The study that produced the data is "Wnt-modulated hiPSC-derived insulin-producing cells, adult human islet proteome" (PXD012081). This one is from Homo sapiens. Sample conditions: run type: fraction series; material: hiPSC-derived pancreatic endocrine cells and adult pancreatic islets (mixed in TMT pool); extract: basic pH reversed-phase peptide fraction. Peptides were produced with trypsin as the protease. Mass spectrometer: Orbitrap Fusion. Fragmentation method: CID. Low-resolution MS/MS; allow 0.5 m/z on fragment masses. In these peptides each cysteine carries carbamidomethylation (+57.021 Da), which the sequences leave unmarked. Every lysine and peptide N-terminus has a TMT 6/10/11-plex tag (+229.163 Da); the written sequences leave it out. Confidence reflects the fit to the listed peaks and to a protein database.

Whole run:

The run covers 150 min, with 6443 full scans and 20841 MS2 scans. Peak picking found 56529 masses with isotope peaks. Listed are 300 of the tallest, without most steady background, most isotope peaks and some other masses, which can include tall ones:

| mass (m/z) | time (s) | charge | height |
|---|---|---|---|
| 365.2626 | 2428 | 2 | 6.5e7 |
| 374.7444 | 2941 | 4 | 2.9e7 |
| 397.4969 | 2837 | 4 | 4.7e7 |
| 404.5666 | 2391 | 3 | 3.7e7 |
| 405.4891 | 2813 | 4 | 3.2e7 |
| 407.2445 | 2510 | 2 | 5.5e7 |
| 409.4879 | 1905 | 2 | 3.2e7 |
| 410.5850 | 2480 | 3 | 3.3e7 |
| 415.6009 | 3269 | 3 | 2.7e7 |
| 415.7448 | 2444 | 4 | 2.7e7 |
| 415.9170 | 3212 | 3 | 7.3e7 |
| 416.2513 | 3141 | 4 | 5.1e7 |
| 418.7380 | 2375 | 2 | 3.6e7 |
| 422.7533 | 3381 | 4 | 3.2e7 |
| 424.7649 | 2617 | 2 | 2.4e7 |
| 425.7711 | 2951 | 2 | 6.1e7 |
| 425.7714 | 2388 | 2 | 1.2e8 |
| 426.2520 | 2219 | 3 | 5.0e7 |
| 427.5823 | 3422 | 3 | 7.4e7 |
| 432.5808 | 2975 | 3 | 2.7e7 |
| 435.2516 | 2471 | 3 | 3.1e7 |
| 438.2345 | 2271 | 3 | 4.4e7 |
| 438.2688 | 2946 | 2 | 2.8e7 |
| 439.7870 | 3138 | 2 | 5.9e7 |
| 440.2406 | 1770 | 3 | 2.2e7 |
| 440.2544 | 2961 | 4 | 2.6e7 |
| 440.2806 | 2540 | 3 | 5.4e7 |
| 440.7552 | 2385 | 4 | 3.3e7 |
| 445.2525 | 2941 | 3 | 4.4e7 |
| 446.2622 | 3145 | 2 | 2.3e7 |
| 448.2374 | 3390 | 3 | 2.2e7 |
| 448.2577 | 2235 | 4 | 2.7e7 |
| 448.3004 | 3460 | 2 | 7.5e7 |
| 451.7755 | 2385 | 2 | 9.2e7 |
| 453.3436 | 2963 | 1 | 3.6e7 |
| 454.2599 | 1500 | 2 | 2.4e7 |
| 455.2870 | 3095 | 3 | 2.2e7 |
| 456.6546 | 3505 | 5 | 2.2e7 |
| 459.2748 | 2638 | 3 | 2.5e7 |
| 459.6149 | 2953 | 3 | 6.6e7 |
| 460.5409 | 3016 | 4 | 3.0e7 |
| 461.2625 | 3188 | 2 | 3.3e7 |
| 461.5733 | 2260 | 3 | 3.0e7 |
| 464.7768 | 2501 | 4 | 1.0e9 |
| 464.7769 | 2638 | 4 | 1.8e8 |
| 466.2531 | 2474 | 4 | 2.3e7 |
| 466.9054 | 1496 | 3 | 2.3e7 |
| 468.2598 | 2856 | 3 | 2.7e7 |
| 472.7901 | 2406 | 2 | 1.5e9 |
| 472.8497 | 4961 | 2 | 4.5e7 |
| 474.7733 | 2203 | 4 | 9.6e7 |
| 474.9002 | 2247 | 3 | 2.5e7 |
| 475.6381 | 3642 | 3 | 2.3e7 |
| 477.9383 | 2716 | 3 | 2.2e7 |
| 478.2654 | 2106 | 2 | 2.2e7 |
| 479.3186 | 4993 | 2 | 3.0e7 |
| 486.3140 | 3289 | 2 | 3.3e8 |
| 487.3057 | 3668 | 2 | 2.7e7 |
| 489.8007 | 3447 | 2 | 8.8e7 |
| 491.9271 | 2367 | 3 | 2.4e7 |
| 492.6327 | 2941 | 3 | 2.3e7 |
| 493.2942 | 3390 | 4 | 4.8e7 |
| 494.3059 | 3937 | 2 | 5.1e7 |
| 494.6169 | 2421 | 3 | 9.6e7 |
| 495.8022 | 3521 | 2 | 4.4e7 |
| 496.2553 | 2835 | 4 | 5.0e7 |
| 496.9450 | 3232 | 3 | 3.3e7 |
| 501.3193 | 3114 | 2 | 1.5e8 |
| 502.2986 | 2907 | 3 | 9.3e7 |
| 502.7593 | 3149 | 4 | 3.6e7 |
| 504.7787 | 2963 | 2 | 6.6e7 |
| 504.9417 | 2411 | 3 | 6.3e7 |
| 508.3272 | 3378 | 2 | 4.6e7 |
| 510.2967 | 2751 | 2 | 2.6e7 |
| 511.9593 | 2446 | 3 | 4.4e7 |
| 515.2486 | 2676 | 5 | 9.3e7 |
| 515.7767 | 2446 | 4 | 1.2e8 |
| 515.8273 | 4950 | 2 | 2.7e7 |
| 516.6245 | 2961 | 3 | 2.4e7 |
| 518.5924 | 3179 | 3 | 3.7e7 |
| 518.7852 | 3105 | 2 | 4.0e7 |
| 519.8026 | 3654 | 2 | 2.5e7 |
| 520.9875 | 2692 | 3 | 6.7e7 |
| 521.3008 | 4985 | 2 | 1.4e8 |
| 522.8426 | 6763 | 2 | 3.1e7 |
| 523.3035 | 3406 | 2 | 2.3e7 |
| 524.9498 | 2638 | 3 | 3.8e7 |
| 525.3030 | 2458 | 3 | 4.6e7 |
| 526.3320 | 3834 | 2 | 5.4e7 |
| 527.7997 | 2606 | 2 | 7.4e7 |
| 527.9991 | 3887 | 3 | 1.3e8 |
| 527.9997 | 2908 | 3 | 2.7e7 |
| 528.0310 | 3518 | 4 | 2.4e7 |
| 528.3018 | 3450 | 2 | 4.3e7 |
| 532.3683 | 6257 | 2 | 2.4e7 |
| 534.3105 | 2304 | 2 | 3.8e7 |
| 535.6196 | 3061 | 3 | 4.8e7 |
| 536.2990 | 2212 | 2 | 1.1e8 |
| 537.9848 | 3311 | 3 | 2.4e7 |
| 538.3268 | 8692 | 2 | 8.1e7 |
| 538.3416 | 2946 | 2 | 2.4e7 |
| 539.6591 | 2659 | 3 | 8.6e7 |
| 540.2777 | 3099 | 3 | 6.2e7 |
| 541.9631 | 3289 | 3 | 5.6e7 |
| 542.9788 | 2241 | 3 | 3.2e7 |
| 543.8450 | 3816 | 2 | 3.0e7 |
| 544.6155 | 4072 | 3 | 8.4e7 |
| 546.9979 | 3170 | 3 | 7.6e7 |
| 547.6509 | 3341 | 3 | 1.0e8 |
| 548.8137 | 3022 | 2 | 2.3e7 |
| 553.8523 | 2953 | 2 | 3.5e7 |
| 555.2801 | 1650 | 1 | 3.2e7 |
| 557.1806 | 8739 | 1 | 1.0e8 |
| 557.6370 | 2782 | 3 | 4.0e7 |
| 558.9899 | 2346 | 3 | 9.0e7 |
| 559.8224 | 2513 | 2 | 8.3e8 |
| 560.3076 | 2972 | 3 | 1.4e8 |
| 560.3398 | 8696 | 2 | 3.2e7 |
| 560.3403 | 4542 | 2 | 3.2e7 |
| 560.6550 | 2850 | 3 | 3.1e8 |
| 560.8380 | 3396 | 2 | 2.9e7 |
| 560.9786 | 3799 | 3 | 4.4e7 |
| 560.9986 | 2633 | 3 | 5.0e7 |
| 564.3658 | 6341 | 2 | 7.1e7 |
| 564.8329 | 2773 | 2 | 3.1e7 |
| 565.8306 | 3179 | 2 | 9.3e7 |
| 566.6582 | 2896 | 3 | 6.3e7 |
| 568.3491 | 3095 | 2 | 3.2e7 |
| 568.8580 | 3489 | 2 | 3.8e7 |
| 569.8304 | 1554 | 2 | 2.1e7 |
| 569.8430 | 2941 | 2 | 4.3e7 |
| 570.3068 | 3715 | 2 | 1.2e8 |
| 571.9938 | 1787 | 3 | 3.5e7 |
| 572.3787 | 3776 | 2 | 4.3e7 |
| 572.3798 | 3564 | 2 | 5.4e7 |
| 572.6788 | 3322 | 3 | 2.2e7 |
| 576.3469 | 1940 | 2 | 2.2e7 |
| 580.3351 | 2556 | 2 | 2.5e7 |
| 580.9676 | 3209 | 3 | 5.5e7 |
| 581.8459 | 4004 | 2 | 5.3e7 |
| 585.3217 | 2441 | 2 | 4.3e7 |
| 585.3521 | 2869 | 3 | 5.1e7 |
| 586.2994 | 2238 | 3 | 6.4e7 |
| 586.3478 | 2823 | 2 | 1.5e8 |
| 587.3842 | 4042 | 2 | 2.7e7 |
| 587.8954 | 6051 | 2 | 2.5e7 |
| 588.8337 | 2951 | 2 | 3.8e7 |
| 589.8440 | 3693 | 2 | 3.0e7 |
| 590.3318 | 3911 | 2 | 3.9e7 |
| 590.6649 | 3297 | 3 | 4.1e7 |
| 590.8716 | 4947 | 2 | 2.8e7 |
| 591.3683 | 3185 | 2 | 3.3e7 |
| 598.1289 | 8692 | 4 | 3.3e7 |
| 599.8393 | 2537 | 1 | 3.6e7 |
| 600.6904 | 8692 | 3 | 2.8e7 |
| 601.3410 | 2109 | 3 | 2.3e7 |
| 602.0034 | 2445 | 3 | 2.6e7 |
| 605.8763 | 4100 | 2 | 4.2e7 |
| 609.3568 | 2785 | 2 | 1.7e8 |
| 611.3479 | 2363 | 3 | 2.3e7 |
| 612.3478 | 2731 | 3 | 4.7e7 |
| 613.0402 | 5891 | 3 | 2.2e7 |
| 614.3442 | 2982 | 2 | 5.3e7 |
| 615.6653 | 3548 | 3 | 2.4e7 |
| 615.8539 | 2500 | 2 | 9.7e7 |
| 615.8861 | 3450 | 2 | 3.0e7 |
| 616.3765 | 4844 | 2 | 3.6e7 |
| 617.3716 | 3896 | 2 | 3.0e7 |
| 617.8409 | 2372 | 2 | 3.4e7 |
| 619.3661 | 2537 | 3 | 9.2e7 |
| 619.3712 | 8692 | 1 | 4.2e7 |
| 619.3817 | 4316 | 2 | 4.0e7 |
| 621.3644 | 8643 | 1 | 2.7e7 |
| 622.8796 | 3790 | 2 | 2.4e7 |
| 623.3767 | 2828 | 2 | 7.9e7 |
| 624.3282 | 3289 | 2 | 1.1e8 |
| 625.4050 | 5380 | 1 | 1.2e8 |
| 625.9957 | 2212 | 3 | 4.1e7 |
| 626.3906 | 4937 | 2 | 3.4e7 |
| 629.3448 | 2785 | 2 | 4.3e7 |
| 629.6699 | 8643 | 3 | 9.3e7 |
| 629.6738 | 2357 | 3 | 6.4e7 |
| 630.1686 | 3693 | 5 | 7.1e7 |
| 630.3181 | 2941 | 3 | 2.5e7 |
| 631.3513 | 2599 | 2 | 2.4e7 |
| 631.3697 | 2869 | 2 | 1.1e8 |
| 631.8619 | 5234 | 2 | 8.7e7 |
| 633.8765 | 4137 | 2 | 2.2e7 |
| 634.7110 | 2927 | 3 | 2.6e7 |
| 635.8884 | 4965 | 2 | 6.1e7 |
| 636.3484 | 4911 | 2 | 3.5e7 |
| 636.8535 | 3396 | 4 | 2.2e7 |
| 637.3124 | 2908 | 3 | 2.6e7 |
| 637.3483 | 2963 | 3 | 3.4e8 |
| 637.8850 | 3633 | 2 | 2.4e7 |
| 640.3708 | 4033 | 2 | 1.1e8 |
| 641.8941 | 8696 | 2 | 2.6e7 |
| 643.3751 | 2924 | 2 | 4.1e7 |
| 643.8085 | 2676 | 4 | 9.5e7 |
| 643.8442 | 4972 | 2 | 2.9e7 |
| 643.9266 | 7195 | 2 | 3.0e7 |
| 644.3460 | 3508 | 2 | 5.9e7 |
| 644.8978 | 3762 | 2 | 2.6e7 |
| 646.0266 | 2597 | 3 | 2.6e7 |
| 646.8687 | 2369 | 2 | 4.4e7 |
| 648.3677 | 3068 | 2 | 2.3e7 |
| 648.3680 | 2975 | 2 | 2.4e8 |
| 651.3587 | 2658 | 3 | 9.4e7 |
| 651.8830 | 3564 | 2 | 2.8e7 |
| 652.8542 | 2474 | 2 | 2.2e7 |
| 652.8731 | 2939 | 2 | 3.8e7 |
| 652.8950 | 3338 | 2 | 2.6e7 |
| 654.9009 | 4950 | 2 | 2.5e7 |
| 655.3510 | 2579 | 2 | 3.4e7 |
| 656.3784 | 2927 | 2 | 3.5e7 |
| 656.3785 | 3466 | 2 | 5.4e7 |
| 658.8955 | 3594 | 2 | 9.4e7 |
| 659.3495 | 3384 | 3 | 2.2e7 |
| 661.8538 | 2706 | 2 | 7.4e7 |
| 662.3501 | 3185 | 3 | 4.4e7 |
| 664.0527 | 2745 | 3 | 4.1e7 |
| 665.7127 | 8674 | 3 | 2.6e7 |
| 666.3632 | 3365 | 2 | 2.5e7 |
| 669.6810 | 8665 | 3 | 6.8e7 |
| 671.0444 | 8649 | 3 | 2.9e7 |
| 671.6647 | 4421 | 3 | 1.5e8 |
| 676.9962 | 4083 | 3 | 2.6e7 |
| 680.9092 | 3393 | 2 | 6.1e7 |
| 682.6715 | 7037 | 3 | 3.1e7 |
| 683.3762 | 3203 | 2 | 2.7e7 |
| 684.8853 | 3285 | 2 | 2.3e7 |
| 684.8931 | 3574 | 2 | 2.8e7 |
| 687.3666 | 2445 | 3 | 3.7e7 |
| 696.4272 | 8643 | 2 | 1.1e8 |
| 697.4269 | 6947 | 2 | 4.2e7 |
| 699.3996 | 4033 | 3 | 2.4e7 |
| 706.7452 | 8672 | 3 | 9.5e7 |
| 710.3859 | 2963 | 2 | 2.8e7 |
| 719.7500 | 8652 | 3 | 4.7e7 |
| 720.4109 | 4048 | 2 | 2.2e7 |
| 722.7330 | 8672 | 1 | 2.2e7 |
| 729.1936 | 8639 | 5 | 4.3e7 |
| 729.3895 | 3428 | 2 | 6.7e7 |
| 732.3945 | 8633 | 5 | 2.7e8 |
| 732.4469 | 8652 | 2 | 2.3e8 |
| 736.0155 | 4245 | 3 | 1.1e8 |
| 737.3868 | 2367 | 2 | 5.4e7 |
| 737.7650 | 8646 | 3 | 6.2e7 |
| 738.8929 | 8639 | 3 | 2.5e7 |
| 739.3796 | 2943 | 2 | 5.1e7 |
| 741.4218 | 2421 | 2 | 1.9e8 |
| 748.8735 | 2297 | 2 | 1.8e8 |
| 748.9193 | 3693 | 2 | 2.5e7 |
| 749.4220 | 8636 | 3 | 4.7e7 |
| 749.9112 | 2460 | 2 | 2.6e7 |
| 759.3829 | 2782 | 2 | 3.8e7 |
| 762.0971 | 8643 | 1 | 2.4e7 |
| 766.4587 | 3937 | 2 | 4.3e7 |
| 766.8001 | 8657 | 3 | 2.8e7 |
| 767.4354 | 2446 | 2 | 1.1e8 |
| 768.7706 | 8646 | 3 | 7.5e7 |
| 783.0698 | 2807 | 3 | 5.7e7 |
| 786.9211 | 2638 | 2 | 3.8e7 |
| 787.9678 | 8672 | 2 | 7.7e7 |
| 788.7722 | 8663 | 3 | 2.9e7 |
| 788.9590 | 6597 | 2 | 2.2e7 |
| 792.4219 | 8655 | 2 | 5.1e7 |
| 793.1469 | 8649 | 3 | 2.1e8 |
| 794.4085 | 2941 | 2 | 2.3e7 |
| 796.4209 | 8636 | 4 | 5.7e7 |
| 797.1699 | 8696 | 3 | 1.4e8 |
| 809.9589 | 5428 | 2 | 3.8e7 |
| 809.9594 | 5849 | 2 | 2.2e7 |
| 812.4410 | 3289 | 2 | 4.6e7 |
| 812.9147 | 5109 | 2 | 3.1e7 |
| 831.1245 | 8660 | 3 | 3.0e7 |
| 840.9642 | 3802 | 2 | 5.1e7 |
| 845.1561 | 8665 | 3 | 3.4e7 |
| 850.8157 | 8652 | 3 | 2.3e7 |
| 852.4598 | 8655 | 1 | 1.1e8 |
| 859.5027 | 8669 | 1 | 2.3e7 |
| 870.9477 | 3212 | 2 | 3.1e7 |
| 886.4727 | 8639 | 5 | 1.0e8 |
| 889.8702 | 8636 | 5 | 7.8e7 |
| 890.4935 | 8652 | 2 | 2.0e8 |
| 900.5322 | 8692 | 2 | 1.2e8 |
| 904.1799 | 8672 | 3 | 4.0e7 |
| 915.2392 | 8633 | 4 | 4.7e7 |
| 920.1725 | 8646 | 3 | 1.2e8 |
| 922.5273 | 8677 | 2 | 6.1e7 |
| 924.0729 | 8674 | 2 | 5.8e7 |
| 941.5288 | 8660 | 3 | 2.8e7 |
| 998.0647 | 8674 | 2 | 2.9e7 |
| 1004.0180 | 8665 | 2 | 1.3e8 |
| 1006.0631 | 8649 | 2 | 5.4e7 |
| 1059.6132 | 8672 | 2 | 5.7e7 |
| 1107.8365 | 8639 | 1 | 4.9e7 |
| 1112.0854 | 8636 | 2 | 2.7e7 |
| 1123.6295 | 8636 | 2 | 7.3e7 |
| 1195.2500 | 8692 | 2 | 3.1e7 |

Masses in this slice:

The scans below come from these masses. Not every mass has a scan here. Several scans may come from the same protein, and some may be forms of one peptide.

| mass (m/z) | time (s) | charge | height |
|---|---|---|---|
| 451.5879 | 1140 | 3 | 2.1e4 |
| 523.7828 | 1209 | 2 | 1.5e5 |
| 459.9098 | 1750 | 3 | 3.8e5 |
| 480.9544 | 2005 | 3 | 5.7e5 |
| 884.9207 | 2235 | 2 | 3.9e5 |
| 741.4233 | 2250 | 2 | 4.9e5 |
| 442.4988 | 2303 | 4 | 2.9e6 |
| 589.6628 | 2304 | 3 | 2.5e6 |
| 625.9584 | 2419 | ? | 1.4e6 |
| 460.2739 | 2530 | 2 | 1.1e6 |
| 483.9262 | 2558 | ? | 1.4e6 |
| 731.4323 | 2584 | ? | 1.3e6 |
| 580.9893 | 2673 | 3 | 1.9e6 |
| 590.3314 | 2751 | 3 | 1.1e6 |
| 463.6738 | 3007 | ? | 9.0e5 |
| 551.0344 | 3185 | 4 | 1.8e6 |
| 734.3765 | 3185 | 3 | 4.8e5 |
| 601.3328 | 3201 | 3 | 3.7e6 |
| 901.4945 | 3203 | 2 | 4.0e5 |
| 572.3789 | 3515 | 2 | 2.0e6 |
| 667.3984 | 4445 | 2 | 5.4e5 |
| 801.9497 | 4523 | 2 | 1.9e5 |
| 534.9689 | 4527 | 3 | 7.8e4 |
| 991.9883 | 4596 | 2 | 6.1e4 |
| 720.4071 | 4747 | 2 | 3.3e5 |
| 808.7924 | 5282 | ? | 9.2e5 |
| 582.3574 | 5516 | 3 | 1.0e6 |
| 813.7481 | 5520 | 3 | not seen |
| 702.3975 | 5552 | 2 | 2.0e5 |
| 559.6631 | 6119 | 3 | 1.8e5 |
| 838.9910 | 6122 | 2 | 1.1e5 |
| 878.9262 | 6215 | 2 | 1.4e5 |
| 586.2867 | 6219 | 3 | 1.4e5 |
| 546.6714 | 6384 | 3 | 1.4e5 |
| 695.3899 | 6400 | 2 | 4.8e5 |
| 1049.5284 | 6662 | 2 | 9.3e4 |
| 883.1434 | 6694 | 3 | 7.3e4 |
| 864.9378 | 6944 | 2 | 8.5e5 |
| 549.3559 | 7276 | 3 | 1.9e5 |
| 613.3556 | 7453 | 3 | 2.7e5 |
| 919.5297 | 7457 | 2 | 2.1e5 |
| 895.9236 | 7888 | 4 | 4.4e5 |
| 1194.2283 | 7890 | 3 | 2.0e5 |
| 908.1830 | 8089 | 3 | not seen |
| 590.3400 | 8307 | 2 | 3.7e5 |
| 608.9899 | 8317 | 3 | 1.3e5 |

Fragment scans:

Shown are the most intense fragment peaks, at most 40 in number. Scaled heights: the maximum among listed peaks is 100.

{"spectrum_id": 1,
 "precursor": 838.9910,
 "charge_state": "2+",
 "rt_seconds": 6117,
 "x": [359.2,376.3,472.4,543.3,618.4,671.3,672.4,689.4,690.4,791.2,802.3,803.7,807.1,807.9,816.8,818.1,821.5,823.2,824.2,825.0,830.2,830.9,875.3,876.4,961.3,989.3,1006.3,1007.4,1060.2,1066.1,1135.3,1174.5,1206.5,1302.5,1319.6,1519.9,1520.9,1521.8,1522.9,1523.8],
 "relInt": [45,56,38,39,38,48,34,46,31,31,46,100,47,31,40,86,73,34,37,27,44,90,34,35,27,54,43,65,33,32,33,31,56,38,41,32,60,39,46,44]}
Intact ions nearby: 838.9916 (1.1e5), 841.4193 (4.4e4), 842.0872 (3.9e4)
First choice: ELAQGFLANQK - 0.99
From: RB1-inducible coiled-coil protein 1 (RB1CC1, Q8TDY2)
Marked peaks: 359.2 [b1]; 376.3 [y1]; 472.4 [b2]; 543.3 [b3]; 618.4 [y3]; 671.3 [b4]; 689.4 [y4]; 802.3 [y5]; 830.2 [prec-H2O++]; 875.3 [b6]

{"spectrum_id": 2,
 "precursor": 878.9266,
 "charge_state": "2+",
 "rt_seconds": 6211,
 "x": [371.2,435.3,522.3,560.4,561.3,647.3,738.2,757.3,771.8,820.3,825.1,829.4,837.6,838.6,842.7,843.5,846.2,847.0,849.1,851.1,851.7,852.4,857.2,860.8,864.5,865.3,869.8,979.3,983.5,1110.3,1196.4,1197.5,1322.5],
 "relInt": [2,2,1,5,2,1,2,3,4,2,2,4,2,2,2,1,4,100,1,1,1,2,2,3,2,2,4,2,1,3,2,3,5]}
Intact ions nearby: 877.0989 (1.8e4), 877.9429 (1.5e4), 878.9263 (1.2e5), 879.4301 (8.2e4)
First choice: YESELQMPDIM(+15.99)R - 0.90
From: N-alpha-acetyltransferase 30 (NAA30, Q147X3)
Marked peaks: 869.8 [prec-H2O++]; 979.3 [b6]; 1110.3 [b7]; 1322.5 [b9]

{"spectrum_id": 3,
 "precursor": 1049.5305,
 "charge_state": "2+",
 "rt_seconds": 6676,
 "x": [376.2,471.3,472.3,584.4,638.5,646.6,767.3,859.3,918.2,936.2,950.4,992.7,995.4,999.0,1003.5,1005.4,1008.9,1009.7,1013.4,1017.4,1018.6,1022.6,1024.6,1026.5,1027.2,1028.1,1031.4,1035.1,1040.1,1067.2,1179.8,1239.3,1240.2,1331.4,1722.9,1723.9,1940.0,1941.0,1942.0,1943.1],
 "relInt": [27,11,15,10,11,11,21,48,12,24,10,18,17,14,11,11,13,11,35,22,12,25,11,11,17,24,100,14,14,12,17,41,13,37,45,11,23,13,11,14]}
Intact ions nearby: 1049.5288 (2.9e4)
First choice: LQLCDTAGQDEFDK - 0.99
From: Rho-related GTP-binding protein RhoU (RHOU, Q7L0Q8)
Marked peaks: 376.2 [y1]; 471.3 [b2]; 584.4 [b3]; 767.3 [y4]; 859.3 [b5]; 1003.5 [a7]; 1013.4 [b7-H2O]; 1031.4 [b7]; 1067.2 [y7]; 1239.3 [y9]; 1240.2 [y9 13C]; 1331.4 [b10]; 1722.9 [b13]; 1723.9 [b13 13C]

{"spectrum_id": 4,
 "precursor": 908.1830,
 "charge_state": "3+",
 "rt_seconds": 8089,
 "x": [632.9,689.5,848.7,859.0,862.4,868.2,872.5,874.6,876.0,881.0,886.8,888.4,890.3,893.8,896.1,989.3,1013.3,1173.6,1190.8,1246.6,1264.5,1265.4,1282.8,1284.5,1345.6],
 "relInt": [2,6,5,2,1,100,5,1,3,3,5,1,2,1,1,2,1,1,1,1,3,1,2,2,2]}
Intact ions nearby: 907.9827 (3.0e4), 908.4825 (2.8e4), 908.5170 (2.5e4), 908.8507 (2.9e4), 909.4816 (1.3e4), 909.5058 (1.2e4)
First choice: LASTNSSVLGADLPSSMKEK - 0.90
From: Treacle protein (TCOF1, Q13428)
Marked peaks: 632.9 [y7++]; 689.5 [y8++]; 862.4 [y3]; 890.3 [b7]; 1264.5 [y7]; 1265.4 [y7 13C]; 1345.6 [b12]

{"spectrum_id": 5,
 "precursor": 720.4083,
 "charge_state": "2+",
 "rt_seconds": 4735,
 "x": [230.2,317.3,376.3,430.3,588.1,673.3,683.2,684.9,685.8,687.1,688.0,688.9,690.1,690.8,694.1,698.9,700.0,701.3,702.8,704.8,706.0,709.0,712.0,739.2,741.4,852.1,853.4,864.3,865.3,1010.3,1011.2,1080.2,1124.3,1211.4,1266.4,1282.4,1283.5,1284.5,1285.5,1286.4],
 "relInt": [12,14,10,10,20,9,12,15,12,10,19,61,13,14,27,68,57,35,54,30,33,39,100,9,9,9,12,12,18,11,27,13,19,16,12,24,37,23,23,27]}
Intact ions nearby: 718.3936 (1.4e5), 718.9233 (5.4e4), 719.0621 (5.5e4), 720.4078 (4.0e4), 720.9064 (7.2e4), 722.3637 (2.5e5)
First choice: SLGTLYSQVSR - 0.99
From: AP-4 complex accessory subunit RUSC1 (RUSC1, Q9BVN2)
Marked peaks: 317.3 [b1]; 430.3 [b2]; 588.1 [b4]; 701.3 [b5]; 739.2 [y6]; 864.3 [b6]; 1010.3 [y9]

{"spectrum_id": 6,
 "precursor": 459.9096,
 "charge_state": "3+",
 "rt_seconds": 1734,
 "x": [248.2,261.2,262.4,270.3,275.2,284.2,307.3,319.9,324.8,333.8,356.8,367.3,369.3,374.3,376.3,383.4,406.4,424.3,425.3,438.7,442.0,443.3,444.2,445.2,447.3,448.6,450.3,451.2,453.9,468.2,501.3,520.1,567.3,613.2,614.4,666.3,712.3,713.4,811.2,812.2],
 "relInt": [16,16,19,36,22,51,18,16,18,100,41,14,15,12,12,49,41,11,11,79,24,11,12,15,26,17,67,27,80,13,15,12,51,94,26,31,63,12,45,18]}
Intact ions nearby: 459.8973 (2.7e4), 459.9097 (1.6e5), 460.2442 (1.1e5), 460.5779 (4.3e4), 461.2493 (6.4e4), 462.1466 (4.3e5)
First choice: HTVVVYCDR - 0.99
From: Dephospho-CoA kinase domain-containing protein (DCAKD, Q8WVC6)
Marked peaks: 284.2 [b3++]; 307.3 [y4++]; 324.8 [b4-H2O++]; 333.8 [b4++]; 356.8 [y5++]; 367.3 [b1]; 374.3 [b5-H2O++]; 383.4 [b5++]; 406.4 [y6++]; 453.9 [prec-H2O+++]; 468.2 [b2]; 567.3 [b3]; 613.2 [y4]; 666.3 [b4]; 712.3 [y5]; 713.4 [y5 13C]; 811.2 [y6]; 812.2 [y6 13C]

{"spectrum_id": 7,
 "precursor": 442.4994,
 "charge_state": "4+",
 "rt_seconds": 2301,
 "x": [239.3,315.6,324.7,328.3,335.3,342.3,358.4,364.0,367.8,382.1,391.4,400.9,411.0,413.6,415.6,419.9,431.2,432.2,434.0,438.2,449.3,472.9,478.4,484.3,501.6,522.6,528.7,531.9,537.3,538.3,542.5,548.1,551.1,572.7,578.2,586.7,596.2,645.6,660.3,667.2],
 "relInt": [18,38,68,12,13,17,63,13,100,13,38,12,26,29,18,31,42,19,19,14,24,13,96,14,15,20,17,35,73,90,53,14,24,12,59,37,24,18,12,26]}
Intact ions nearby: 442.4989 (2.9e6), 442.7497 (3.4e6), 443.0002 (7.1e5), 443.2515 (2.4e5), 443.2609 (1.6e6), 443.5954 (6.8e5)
First choice: RKVEEAFNCR - 0.95
From: Thimet oligopeptidase (THOP1, P52888)
Marked peaks: 335.3 [y2]; 358.4 [a1]; 367.8 [b5+++]; 391.4 [b6+++]; 431.2 [y3-H2O]; 438.2 [prec-H2O++++]; 449.3 [y3]; 478.4 [b8+++]; 531.9 [b9+++]; 551.1 [b5++]; 586.7 [b6++]; 596.2 [y4]; 667.2 [y5]

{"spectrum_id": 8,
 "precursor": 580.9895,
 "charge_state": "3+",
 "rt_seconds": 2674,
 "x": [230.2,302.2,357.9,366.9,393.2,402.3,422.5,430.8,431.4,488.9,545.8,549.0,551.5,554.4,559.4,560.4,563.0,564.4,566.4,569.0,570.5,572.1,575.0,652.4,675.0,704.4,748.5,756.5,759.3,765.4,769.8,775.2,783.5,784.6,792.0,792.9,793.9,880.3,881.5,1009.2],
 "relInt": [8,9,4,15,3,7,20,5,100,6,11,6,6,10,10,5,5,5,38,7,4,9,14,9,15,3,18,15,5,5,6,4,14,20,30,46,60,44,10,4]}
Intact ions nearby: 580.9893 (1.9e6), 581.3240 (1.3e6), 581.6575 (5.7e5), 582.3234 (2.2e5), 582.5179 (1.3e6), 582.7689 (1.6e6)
First choice: YGTTLDEEKAR - 0.99
From: Teneurin-4 (TENM4, Q6N022)
Marked peaks: 302.2 [y3++]; 366.9 [y4++]; 393.2 [b1]; 422.5 [y5-H2O++ or a2]; 431.4 [y5++]; 488.9 [y6++]; 545.8 [y7++]; 551.5 [b3]; 575.0 [prec-H2O+++]; 652.4 [b4]; 675.0 [y10++]; 748.5 [b9++]; 765.4 [b5]; 880.3 [b6]

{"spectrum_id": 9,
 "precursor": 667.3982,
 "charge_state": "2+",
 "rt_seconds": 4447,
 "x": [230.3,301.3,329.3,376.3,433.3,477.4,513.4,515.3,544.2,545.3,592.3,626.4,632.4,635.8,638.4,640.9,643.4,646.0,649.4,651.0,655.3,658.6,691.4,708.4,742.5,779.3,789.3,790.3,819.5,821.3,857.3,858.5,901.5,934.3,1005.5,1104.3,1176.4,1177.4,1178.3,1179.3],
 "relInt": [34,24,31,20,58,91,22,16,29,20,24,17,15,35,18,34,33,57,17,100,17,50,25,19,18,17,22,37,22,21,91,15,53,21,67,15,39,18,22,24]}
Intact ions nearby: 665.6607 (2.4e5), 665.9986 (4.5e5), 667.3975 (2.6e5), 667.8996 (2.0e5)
First choice: AVLLCDGK - 0.95
From: WD repeat and coiled-coil-containing protein (WDCP, Q9H6R7)
Marked peaks: 301.3 [b1]; 376.3 [y1]; 433.3 [y2]; 513.4 [b3]; 626.4 [b4]; 658.6 [prec-H2O++]; 691.4 [y4-NH3]; 708.4 [y4]; 821.3 [y5]; 901.5 [b6]

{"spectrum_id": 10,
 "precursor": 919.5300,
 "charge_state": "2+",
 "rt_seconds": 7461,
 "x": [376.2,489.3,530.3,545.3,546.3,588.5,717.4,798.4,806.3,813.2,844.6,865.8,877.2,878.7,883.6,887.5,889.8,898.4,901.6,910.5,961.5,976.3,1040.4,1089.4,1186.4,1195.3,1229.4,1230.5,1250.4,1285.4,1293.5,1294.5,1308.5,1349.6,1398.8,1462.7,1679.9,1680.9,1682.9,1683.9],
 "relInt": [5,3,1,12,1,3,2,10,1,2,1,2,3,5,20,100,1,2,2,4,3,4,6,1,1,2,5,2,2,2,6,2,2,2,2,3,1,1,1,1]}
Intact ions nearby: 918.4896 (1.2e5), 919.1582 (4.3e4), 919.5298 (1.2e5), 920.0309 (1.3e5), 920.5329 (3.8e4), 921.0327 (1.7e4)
First choice: SIDGM(+15.99)QYPIVIK - 0.99
From: L-2-hydroxyglutarate dehydrogenase, mitochondrial (L2HGDH, Q9H9P8)
Marked peaks: 376.2 [y1]; 489.3 [y2]; 545.3 [b3]; 546.3 [b3 13C]; 588.5 [y3]; 798.4 [y5]; 877.2 [b6]; 910.5 [prec-H2O++]; 961.5 [y6]; 1040.4 [b7]; 1293.5 [y9]; 1294.5 [y9 13C]; 1349.6 [b10]; 1462.7 [b11]

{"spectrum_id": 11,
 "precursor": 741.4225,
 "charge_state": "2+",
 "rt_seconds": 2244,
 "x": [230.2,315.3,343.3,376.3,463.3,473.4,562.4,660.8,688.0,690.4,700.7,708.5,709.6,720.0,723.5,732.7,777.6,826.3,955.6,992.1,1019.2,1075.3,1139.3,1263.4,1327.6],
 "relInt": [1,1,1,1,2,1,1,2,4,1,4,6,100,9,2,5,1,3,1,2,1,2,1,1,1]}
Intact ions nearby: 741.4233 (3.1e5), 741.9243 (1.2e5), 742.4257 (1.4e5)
First choice: IM(+15.99)SQSQVSK - 0.90
From: Double-strand break repair protein MRE11 (MRE11, P49959)
Marked peaks: 315.3 [a1]; 343.3 [b1]; 376.3 [y1]; 463.3 [y2]; 562.4 [y3]

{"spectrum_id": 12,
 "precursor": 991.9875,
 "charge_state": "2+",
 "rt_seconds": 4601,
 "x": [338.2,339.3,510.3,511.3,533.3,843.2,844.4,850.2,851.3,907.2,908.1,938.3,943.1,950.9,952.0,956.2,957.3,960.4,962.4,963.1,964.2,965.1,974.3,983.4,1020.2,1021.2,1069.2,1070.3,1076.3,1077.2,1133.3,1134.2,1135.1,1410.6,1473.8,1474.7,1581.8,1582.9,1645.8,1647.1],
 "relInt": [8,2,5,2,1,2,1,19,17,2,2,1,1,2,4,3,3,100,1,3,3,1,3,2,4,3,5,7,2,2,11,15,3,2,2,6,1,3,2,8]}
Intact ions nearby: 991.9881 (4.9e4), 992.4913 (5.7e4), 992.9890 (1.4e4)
First choice: SSEM(+15.99)NILIPQDGDYR - 0.90
From: Adenylyl cyclase-associated protein 2 (CAP2, P40123)
Marked peaks: 338.2 [y2]; 850.2 [y7]; 907.2 [b6]; 963.1 [y8]; 1020.2 [b7]; 1133.3 [b8]; 1473.8 [b11]; 1645.8 [b13]

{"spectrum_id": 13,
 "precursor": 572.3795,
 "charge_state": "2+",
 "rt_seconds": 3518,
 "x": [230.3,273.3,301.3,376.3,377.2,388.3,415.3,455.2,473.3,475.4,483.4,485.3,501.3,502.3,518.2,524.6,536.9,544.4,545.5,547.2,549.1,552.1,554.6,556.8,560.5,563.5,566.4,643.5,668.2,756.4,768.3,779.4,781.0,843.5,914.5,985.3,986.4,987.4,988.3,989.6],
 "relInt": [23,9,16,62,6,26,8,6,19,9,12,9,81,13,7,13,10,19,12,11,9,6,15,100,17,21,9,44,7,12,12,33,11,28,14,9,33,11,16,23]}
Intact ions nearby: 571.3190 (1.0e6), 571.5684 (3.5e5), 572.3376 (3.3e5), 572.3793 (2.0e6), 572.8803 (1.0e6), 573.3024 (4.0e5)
First choice: ASLAPVK - 0.98
From: LisH domain-containing protein ARMC9 (ARMC9, Q7Z3E5)
Marked peaks: 273.3 [a1]; 301.3 [b1]; 376.3 [y1]; 377.2 [y1 13C]; 388.3 [b2]; 473.3 [a3]; 475.4 [y2]; 483.4 [b3-H2O]; 501.3 [b3]; 502.3 [b3 13C]; 544.4 [a4]; 563.5 [prec-H2O++]; 643.5 [y4]; 843.5 [y6]

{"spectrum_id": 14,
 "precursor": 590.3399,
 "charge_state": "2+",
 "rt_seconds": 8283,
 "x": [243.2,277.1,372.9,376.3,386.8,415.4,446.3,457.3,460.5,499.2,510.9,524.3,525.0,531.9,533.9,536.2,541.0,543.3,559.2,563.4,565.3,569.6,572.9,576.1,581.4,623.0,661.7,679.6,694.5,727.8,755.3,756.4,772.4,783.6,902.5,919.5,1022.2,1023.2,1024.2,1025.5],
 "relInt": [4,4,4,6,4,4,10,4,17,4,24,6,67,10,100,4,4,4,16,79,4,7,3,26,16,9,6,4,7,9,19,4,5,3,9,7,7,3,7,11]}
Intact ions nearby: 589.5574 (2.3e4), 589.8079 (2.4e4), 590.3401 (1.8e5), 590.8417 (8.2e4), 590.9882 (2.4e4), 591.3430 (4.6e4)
First choice: ARFPAFEL - 0.98
From: Glutathione S-transferase LANCL1 (LANCL1, O43813)
Marked peaks: 457.3 [b2]; 460.5 [b6++]; 525.0 [b7++]; 576.1 [y5]; 581.4 [prec-H2O++]; 755.3 [b5-NH3]; 756.4 [b5-NH3 13C]; 772.4 [b5]; 902.5 [b6-NH3]; 919.5 [b6]

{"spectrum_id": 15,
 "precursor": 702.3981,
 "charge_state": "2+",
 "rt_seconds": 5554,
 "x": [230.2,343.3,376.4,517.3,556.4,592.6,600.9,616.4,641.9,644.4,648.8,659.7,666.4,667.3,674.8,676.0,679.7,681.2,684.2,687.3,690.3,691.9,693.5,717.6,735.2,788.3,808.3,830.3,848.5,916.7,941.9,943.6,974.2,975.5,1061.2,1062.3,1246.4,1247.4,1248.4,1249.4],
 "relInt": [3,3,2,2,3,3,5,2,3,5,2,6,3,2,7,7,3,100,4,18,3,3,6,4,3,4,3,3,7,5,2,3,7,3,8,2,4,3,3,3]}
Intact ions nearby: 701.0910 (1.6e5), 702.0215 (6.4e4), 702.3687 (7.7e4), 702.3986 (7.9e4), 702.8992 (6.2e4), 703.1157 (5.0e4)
First choice: LSSVTMPNVAR - 0.99
From: Teneurin-4 (TENM4, Q6N022)
Marked peaks: 343.3 [b1]; 517.3 [b3]; 556.4 [y5]; 616.4 [b4]; 687.3 [y6]; 693.5 [prec-H2O++]; 717.6 [b5]; 788.3 [y7]; 830.3 [b6-H2O]; 848.5 [b6]; 1061.2 [y10]; 1062.3 [y10 13C]

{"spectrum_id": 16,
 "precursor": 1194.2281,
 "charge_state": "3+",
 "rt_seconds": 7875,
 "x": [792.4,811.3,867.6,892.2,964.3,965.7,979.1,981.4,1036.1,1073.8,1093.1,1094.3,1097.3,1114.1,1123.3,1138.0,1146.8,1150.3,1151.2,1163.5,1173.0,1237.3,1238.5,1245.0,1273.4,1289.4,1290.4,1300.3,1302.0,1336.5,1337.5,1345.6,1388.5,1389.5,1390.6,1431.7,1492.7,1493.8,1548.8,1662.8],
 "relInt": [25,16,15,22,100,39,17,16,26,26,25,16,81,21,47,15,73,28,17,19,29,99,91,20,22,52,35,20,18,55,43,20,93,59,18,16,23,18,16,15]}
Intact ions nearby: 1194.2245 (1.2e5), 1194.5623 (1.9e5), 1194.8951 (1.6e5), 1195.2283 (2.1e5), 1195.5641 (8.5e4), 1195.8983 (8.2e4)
First choice: DSCQGDSGGPVVCNGQLQGVVSWGDGCAQK - 0.99
From: Serine protease 1 (PRSS1, P07477)
Marked peaks: 792.4 [y5]; 892.2 [b6]; 964.3 [y7]; 979.1 [b7]; 1036.1 [b8 or b18-H2O++]; 1073.8 [b19++]; 1093.1 [b9]; 1094.3 [b9 13C]; 1097.3 [y18++]; 1123.3 [b20++]; 1146.8 [y19++]; 1150.3 [y8]; 1151.2 [y8 13C]; 1163.5 [b21-H2O++]; 1237.3 [y9]; 1238.5 [y9 13C]; 1245.0 [y21++]; 1273.4 [y22++]; 1289.4 [b11]; 1290.4 [b11 13C]; 1302.0 [y23++]; 1336.5 [y10]; 1345.6 [y24++]; 1388.5 [b12]; 1389.5 [b12 13C]; 1492.7 [y12]; 1493.8 [y12 13C]

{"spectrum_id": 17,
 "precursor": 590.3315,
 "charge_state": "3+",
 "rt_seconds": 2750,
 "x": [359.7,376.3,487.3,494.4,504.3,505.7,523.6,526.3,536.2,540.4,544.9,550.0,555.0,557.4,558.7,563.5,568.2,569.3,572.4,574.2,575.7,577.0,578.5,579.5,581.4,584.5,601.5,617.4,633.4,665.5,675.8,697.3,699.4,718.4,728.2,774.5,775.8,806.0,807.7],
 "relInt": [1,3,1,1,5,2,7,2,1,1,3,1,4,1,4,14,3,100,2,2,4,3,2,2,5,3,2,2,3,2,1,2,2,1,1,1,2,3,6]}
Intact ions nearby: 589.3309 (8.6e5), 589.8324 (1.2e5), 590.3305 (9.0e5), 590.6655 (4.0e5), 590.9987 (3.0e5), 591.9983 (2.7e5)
First choice: RFM(+15.99)EQNTLQK - 0.90
From: Zinc finger protein 581 (ZNF581, Q9P0T4)
Marked peaks: 376.3 [y1]; 504.3 [y2]; 633.4 [b8++]

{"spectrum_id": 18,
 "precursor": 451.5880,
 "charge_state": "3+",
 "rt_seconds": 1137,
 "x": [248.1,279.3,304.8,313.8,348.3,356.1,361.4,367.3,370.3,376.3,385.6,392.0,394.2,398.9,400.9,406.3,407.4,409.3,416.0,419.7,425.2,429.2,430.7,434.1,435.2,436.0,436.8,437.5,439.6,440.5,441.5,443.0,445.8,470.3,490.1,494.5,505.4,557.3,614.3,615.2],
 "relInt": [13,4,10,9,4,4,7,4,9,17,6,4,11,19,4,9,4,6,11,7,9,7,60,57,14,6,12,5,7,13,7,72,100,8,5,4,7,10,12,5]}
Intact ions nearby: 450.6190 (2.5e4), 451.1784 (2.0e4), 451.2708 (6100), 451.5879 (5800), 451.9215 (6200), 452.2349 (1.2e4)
First choice: not identified

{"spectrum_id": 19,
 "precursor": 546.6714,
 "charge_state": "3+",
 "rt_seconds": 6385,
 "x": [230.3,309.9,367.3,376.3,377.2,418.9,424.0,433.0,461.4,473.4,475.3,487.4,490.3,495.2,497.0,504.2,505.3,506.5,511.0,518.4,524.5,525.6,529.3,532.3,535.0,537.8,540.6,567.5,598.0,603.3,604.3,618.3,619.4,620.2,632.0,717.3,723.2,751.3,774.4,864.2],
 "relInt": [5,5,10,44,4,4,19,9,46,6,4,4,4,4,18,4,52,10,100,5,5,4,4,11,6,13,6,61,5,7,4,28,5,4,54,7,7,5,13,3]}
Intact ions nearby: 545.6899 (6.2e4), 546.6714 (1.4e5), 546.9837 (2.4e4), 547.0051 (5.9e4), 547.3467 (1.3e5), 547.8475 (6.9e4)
First choice: HPSLSIGVLEK - 0.99
From: L-2-hydroxyglutarate dehydrogenase, mitochondrial (L2HGDH, Q9H9P8)
Marked peaks: 367.3 [b1 or b5-H2O++]; 376.3 [y1 or b5++]; 424.0 [b6-H2O++]; 433.0 [b6++]; 461.4 [b7++]; 505.3 [y2]; 511.0 [b8++]; 567.5 [b9++]; 618.3 [y3]; 619.4 [y3 13C]; 632.0 [b10++]; 717.3 [y4]; 751.3 [b5]; 774.4 [y5]

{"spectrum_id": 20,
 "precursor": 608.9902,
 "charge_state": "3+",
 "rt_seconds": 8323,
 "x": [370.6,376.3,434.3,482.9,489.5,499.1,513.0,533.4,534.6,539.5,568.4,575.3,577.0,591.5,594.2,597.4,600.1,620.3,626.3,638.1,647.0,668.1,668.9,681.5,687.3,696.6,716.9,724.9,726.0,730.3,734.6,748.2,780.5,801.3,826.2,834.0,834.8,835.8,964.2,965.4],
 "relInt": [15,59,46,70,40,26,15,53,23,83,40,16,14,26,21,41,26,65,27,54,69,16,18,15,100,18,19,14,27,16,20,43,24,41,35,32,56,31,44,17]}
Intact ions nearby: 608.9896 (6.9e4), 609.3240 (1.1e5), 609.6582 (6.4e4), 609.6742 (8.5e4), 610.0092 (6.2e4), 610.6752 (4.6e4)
First choice: MITPEYLQSVCVR - 0.99
From: LisH domain-containing protein ARMC9 (ARMC9, Q7Z3E5)
Marked peaks: 434.3 [y3]; 482.9 [b6++]; 513.0 [y8++]; 533.4 [y4]; 539.5 [b7++]; 575.3 [b3]; 577.0 [y9++]; 594.2 [b8-H2O++]; 620.3 [y5]; 638.1 [b9-H2O++]; 647.0 [b9++]; 687.3 [b10-H2O++]; 696.6 [b10++]; 748.2 [y6]; 801.3 [b5]; 826.2 [b12++]

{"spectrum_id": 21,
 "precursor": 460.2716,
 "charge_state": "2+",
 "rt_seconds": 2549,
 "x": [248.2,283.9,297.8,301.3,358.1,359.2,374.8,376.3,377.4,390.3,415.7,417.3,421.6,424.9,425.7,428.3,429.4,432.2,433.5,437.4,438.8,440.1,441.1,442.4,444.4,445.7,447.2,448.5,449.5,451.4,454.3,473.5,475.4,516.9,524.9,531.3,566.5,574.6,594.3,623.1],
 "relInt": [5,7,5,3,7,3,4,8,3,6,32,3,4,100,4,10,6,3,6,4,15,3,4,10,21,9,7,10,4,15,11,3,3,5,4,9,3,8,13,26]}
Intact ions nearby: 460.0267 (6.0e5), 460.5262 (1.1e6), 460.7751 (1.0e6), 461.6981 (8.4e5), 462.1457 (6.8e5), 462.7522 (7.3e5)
First choice: none found

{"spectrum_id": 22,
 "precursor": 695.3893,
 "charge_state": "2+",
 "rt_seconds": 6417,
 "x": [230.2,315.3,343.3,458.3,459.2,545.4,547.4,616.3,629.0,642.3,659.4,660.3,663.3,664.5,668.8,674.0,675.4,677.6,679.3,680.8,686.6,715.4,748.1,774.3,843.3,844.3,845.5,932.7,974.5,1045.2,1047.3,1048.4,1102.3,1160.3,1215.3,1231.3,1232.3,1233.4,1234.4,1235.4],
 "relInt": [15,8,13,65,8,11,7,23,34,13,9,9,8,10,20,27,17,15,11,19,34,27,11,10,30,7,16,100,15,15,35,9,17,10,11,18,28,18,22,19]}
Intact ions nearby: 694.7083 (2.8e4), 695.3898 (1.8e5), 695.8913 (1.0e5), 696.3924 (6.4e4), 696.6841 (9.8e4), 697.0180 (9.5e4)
First choice: LDSAVQMAGLR - 0.99
From: Armadillo repeat-containing X-linked protein 1 (ARMCX1, Q9P291)
Marked peaks: 315.3 [a1]; 343.3 [b1]; 458.3 [b2]; 459.2 [b2 13C]; 545.4 [b3]; 547.4 [y5]; 616.3 [b4]; 675.4 [y6]; 686.6 [prec-H2O++]; 715.4 [b5]; 774.3 [y7]; 843.3 [b6]; 844.3 [b6 13C]; 845.5 [y8]; 932.7 [y9]; 974.5 [b7]; 1047.3 [y10]; 1048.4 [y10 13C]

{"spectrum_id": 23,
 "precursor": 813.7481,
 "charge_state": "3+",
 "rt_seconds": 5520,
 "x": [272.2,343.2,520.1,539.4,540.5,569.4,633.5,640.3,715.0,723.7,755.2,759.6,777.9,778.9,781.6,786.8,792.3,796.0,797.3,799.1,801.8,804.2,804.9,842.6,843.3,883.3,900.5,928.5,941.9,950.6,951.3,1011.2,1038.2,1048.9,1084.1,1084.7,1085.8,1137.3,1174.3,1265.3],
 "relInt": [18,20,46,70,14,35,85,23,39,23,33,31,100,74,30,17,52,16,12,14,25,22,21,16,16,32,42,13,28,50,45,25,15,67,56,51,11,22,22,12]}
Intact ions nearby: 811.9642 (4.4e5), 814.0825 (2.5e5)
First choice: LHQDWEVQYQQDTPVAPR - 0.99
From: Protein YIF1B (YIF1B, Q5BJH7)
Marked peaks: 272.2 [y2]; 343.2 [b1 or y3]; 520.1 [b6++]; 539.4 [y5]; 540.5 [y5 13C]; 569.4 [b7++]; 633.5 [b8++]; 640.3 [y6]; 715.0 [b9++]; 755.2 [y7]; 843.3 [b11++]; 883.3 [y8]; 900.5 [b12++]; 941.9 [b13-H2O++]; 950.6 [b13++]; 1011.2 [y9]; 1038.2 [b6]; 1048.9 [y17++ or b15++]; 1084.7 [b16++]; 1137.3 [b7]; 1174.3 [y10]; 1265.3 [b8]

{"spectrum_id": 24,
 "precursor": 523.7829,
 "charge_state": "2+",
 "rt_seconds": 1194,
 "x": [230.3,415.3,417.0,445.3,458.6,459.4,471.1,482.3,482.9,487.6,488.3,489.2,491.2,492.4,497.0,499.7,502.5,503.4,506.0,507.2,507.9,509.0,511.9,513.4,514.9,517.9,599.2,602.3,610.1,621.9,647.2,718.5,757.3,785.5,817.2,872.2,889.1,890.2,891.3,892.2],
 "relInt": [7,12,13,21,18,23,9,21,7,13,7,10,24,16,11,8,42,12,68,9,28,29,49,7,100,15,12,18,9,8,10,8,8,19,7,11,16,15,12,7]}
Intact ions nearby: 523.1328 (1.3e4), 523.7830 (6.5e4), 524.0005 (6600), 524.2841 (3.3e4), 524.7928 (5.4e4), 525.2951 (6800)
First choice: SQPGWSR - 0.50
From: TLC domain-containing protein 3A (TLCD3A, Q8TBR7), if the peptide is right
Marked peaks: 445.3 [b2]; 488.3 [y4-NH3]; 514.9 [prec-H2O++]; 599.2 [b4]; 602.3 [y5]; 757.3 [a5]; 785.5 [b5]

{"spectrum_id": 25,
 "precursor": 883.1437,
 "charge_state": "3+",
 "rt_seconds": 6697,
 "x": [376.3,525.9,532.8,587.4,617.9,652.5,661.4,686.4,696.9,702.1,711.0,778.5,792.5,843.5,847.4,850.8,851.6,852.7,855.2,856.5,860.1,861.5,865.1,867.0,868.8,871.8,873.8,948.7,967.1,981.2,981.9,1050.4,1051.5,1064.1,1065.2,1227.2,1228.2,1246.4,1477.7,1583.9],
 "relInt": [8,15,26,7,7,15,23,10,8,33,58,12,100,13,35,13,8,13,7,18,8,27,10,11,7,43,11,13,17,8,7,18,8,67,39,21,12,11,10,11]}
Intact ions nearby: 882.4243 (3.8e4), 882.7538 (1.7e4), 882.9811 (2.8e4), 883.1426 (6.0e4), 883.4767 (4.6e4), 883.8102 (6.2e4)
First choice: KVPPGLPSSVYPPSSGEDYGR - 0.90
From: Transcription factor E2-alpha (TCF3, P15923)
Marked peaks: 525.9 [b6++]; 532.8 [y10++]; 617.9 [b8++]; 661.4 [b9++]; 686.4 [b2]; 702.1 [b10-H2O++ or b10-NH3++]; 711.0 [b10++]; 792.5 [b11++]; 967.1 [y9]; 981.2 [y19++]; 1050.4 [b6]; 1051.5 [b6 13C]; 1064.1 [y10]; 1065.2 [y10 13C]; 1227.2 [y11]; 1228.2 [y11 13C]; 1583.9 [b11]

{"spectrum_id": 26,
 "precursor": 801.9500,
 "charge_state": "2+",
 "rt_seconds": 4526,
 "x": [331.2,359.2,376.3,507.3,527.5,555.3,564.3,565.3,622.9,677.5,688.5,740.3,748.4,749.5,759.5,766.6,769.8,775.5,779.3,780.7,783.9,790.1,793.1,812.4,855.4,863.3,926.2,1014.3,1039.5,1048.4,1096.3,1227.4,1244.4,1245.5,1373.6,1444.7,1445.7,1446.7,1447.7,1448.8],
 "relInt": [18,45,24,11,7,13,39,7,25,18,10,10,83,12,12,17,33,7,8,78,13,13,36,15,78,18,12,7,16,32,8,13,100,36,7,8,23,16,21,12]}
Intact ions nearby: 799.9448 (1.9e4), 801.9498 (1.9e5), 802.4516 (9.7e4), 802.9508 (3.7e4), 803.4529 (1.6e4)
First choice: EPVGQDALGMK - 0.99
From: Neurogenic locus notch homolog protein 3 (NOTCH3, Q9UM47)
Marked peaks: 331.2 [a1]; 359.2 [b1]; 376.3 [y1]; 507.3 [y2]; 527.5 [a3]; 555.3 [b3]; 564.3 [y3]; 565.3 [y3 13C]; 622.9 [y10++]; 677.5 [y4]; 740.3 [b5]; 748.4 [y5]; 749.5 [y5 13C]; 793.1 [prec-H2O++]; 855.4 [b6]; 863.3 [y6]; 926.2 [b7]; 1039.5 [b8]; 1048.4 [y8]; 1096.3 [b9]; 1227.4 [b10]; 1244.4 [y10]; 1245.5 [y10 13C]

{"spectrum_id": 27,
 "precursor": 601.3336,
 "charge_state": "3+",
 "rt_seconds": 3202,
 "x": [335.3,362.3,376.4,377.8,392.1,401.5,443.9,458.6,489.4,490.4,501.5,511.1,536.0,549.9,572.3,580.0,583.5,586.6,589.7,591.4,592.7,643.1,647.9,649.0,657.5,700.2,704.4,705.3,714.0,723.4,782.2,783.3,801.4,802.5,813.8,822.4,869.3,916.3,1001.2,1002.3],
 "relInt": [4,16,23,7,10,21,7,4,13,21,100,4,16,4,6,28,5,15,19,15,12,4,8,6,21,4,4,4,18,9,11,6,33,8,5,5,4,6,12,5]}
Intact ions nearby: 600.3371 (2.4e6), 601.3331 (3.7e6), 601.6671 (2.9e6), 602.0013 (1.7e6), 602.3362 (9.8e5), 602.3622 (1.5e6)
First choice: QVEHYDPTINK - 0.90; or NNNPISNSQDIK - 0.05
Another sequence also explains some of the peaks.
Marked peaks under the best match: 362.3 [b4++]; 376.4 [y1]; 401.5 [y5++]; 443.9 [b5++]; 490.4 [y2]; 501.5 [b6++]; 549.9 [b7++]; 586.6 [b3 or y3-NH3]; 591.4 [b8-H2O++]; 647.9 [b9-H2O++]; 704.4 [y4]; 714.0 [b10++ or y10-H2O++]; 723.4 [b4]; 801.4 [y5]; 802.5 [y5 13C]

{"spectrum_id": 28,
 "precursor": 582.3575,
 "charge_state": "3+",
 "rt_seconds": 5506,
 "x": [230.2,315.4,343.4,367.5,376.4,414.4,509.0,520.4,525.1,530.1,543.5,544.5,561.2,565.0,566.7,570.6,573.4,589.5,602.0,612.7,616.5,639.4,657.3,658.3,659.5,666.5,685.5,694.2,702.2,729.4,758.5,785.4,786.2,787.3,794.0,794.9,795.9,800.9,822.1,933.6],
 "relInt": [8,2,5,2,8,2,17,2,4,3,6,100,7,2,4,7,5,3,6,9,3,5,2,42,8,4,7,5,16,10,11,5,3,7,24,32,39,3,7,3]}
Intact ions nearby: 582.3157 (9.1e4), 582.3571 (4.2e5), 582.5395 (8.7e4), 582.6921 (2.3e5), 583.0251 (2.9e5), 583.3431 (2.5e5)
First choice: LAEDAPWKK - 0.99
From: Filamin-A (FLNA, P21333) (or a close relative)
Marked peaks: 315.4 [a1]; 343.4 [b1]; 367.5 [y2++]; 376.4 [y1]; 414.4 [b2]; 509.0 [y4++]; 543.5 [b3]; 544.5 [y5++]; 602.0 [y6++]; 658.3 [b4]; 659.5 [b4 13C]; 666.5 [y7++]; 685.5 [b8++]; 702.2 [y8++]; 729.4 [b5]

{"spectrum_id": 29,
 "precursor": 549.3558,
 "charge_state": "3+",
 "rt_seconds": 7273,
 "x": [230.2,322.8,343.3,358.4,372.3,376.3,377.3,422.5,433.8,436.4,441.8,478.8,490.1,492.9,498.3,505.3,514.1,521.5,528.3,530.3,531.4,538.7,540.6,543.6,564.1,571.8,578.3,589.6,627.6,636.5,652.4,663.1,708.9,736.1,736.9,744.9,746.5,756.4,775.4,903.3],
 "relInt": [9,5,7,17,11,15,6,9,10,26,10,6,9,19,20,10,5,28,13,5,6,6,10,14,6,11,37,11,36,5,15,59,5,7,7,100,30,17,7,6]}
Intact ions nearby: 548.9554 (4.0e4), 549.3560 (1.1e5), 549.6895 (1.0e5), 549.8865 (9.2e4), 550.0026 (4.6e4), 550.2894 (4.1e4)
First choice: KGVQLGLVAFR - 0.99
From: Mitochondrial chaperone BCS1 (BCS1L, Q9Y276)
Marked peaks: 372.3 [b3++]; 436.4 [b4++]; 492.9 [b5++]; 521.5 [b6++]; 530.3 [y10++]; 543.6 [prec-H2O+++]; 578.3 [b7++]; 627.6 [b8++]; 663.1 [b9++]; 775.4 [y7]

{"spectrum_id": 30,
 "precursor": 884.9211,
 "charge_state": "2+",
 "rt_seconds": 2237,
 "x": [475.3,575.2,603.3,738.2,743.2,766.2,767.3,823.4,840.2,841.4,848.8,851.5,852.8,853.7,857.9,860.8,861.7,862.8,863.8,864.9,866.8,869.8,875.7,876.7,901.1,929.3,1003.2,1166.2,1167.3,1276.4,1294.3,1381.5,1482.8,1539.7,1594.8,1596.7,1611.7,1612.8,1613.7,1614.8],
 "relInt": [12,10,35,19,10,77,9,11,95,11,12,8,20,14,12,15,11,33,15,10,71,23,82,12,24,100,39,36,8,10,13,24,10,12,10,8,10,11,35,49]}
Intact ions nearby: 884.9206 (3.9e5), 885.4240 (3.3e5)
First choice: GTSQYYPSYSGSSR - 0.99
From: Transcription factor E2-alpha (TCF3, P15923)
Marked peaks: 475.3 [b3]; 575.2 [a4]; 603.3 [b4]; 738.2 [a5]; 743.2 [y7]; 766.2 [b5]; 767.3 [b5 13C]; 840.2 [y8]; 875.7 [prec-H2O++]; 929.3 [b6]; 1003.2 [y9]; 1166.2 [y10]; 1167.3 [y10 13C]; 1276.4 [b9]; 1294.3 [y11]; 1381.5 [y12]; 1594.8 [b13]

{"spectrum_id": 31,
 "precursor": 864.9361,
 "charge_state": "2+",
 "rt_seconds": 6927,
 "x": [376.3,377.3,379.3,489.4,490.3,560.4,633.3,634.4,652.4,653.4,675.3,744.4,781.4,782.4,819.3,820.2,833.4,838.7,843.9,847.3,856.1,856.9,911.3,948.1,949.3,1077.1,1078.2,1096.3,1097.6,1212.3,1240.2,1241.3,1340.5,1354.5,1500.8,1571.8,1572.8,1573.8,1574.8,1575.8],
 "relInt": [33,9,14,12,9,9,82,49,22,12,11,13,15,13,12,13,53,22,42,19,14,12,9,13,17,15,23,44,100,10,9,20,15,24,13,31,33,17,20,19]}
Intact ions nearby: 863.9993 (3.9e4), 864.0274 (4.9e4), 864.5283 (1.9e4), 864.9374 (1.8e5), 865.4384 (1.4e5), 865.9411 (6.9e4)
First choice: CGADWEEYIK - 0.99
From: Damage-control phosphatase ARMT1 (ARMT1, Q9H993)
Marked peaks: 376.3 [y1]; 377.3 [y1 13C]; 489.4 [y2]; 633.3 [b4]; 652.4 [y3]; 781.4 [y4]; 819.3 [b5]; 856.1 [prec-H2O++]; 948.1 [b6]; 1096.3 [y6]; 1240.2 [b8]

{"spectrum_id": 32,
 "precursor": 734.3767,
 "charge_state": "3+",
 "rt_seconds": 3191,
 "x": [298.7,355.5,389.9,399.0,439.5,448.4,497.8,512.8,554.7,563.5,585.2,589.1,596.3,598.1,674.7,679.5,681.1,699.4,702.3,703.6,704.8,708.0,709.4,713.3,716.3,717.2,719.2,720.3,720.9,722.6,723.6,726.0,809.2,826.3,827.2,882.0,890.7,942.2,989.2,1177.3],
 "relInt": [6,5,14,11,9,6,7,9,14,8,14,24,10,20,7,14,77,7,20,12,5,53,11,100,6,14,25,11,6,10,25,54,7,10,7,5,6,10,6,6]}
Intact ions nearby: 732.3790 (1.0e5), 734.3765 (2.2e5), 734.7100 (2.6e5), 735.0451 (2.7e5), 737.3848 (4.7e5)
First choice: TQHLSVETSYLQHESGR - 0.99
From: Mitochondrial chaperone BCS1 (BCS1L, Q9Y276)
Marked peaks: 298.7 [b3++]; 399.0 [b5++]; 448.4 [b6++]; 512.8 [b7++]; 563.5 [b8++]; 585.2 [y5]; 589.1 [y10++]; 596.3 [b3]; 679.5 [b10-H2O++]; 703.6 [y12++]; 709.4 [b4]; 713.3 [y6]; 826.3 [y7]; 827.2 [y7 13C]; 942.2 [b14++]

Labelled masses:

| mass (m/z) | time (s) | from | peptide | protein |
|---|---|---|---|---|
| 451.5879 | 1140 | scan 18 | no label | - |
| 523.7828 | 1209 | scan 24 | SQPGWSR (uncertain) | TLCD3A, if the peptide is right |
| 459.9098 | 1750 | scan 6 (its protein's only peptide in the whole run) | HTVVVYCDR | DCAKD (rests on one peptide) |
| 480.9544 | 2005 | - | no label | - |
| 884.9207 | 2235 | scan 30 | GTSQYYPSYSGSSR | TCF3 |
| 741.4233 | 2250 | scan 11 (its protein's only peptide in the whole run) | IM(+15.99)SQSQVSK | MRE11 (rests on one peptide) |
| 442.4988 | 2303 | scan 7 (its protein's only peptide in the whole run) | RKVEEAFNCR | THOP1 (rests on one peptide) |
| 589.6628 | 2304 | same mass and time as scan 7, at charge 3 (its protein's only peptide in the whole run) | RKVEEAFNCR | THOP1 (rests on one peptide) |
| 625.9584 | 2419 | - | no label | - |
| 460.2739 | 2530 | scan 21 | no label | - |
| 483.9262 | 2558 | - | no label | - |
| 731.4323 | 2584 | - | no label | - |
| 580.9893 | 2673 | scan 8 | YGTTLDEEKAR | TENM4 |
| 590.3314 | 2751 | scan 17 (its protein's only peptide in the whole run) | RFM(+15.99)EQNTLQK | ZNF581 (rests on one peptide) |
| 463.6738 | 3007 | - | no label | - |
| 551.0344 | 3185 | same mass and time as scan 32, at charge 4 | TQHLSVETSYLQHESGR | BCS1L |
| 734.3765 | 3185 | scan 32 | TQHLSVETSYLQHESGR | BCS1L |
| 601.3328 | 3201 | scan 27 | QVEHYDPTINK | - |
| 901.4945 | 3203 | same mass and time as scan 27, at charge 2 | QVEHYDPTINK | - |
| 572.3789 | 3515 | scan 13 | ASLAPVK | ARMC9 |
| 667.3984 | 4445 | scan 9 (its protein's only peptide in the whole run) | AVLLCDGK | WDCP (rests on one peptide) |
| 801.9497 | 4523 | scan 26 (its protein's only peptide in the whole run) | EPVGQDALGMK | NOTCH3 (rests on one peptide) |
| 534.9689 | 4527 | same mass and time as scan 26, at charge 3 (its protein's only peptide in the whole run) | EPVGQDALGMK | NOTCH3 (rests on one peptide) |
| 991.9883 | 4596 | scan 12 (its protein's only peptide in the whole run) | SSEM(+15.99)NILIPQDGDYR | CAP2 (rests on one peptide) |
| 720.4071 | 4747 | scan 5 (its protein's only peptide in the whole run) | SLGTLYSQVSR | RUSC1 (rests on one peptide) |
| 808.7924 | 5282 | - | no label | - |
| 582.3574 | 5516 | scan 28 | LAEDAPWKK | FLNA (or a close relative) |
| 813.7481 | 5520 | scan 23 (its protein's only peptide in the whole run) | LHQDWEVQYQQDTPVAPR | YIF1B (rests on one peptide) |
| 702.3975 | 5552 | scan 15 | LSSVTMPNVAR | TENM4 |
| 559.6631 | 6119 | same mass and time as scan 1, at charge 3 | ELAQGFLANQK | RB1CC1 |
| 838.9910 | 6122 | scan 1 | ELAQGFLANQK | RB1CC1 |
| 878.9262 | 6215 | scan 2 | YESELQMPDIM(+15.99)R | NAA30 |
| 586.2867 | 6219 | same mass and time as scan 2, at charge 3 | YESELQMPDIM(+15.99)R | NAA30 |
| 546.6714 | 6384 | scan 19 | HPSLSIGVLEK | L2HGDH |
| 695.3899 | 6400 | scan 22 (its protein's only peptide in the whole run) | LDSAVQMAGLR | ARMCX1 (rests on one peptide) |
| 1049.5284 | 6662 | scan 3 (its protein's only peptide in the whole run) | LQLCDTAGQDEFDK | RHOU (rests on one peptide) |
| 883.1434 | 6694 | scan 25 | KVPPGLPSSVYPPSSGEDYGR | TCF3 |
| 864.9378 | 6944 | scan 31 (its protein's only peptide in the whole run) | CGADWEEYIK | ARMT1 (rests on one peptide) |
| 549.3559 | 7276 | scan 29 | KGVQLGLVAFR | BCS1L |
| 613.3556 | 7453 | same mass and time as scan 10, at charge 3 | SIDGM(+15.99)QYPIVIK | L2HGDH |
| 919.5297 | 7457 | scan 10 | SIDGM(+15.99)QYPIVIK | L2HGDH |
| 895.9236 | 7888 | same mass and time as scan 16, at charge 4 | DSCQGDSGGPVVCNGQLQGVVSWGDGCAQK | PRSS1 |
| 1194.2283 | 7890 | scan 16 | DSCQGDSGGPVVCNGQLQGVVSWGDGCAQK | PRSS1 |
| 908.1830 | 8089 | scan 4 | LASTNSSVLGADLPSSMKEK | TCOF1 |
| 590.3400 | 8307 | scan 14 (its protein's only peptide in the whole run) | ARFPAFEL | LANCL1 (rests on one peptide) |
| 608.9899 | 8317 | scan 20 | MITPEYLQSVCVR | ARMC9 |

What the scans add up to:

- Scans 8 and 15: 2 peptides of Teneurin-4 (TENM4, Q6N022). These scans cover residues 1953-1963 and 2679-2689 of its 2769 residues.
- Scans 10 and 19: 2 peptides of L-2-hydroxyglutarate dehydrogenase, mitochondrial (L2HGDH, Q9H9P8). These scans cover residues 71-81 and 232-243 of its 463 residues.
- Scans 13 and 20: 2 peptides of LisH domain-containing protein ARMC9 (ARMC9, Q7Z3E5). These scans cover residues 260-272 and 300-306 of its 818 residues.
- Scans 25 and 30: 2 peptides of Transcription factor E2-alpha (TCF3, P15923). These scans cover residues 145-158 and 175-195 of its 654 residues.
- Scans 29 and 32: 2 peptides of Mitochondrial chaperone BCS1 (BCS1L, Q9Y276). These scans cover residues 34-44 and 74-90 of its 419 residues.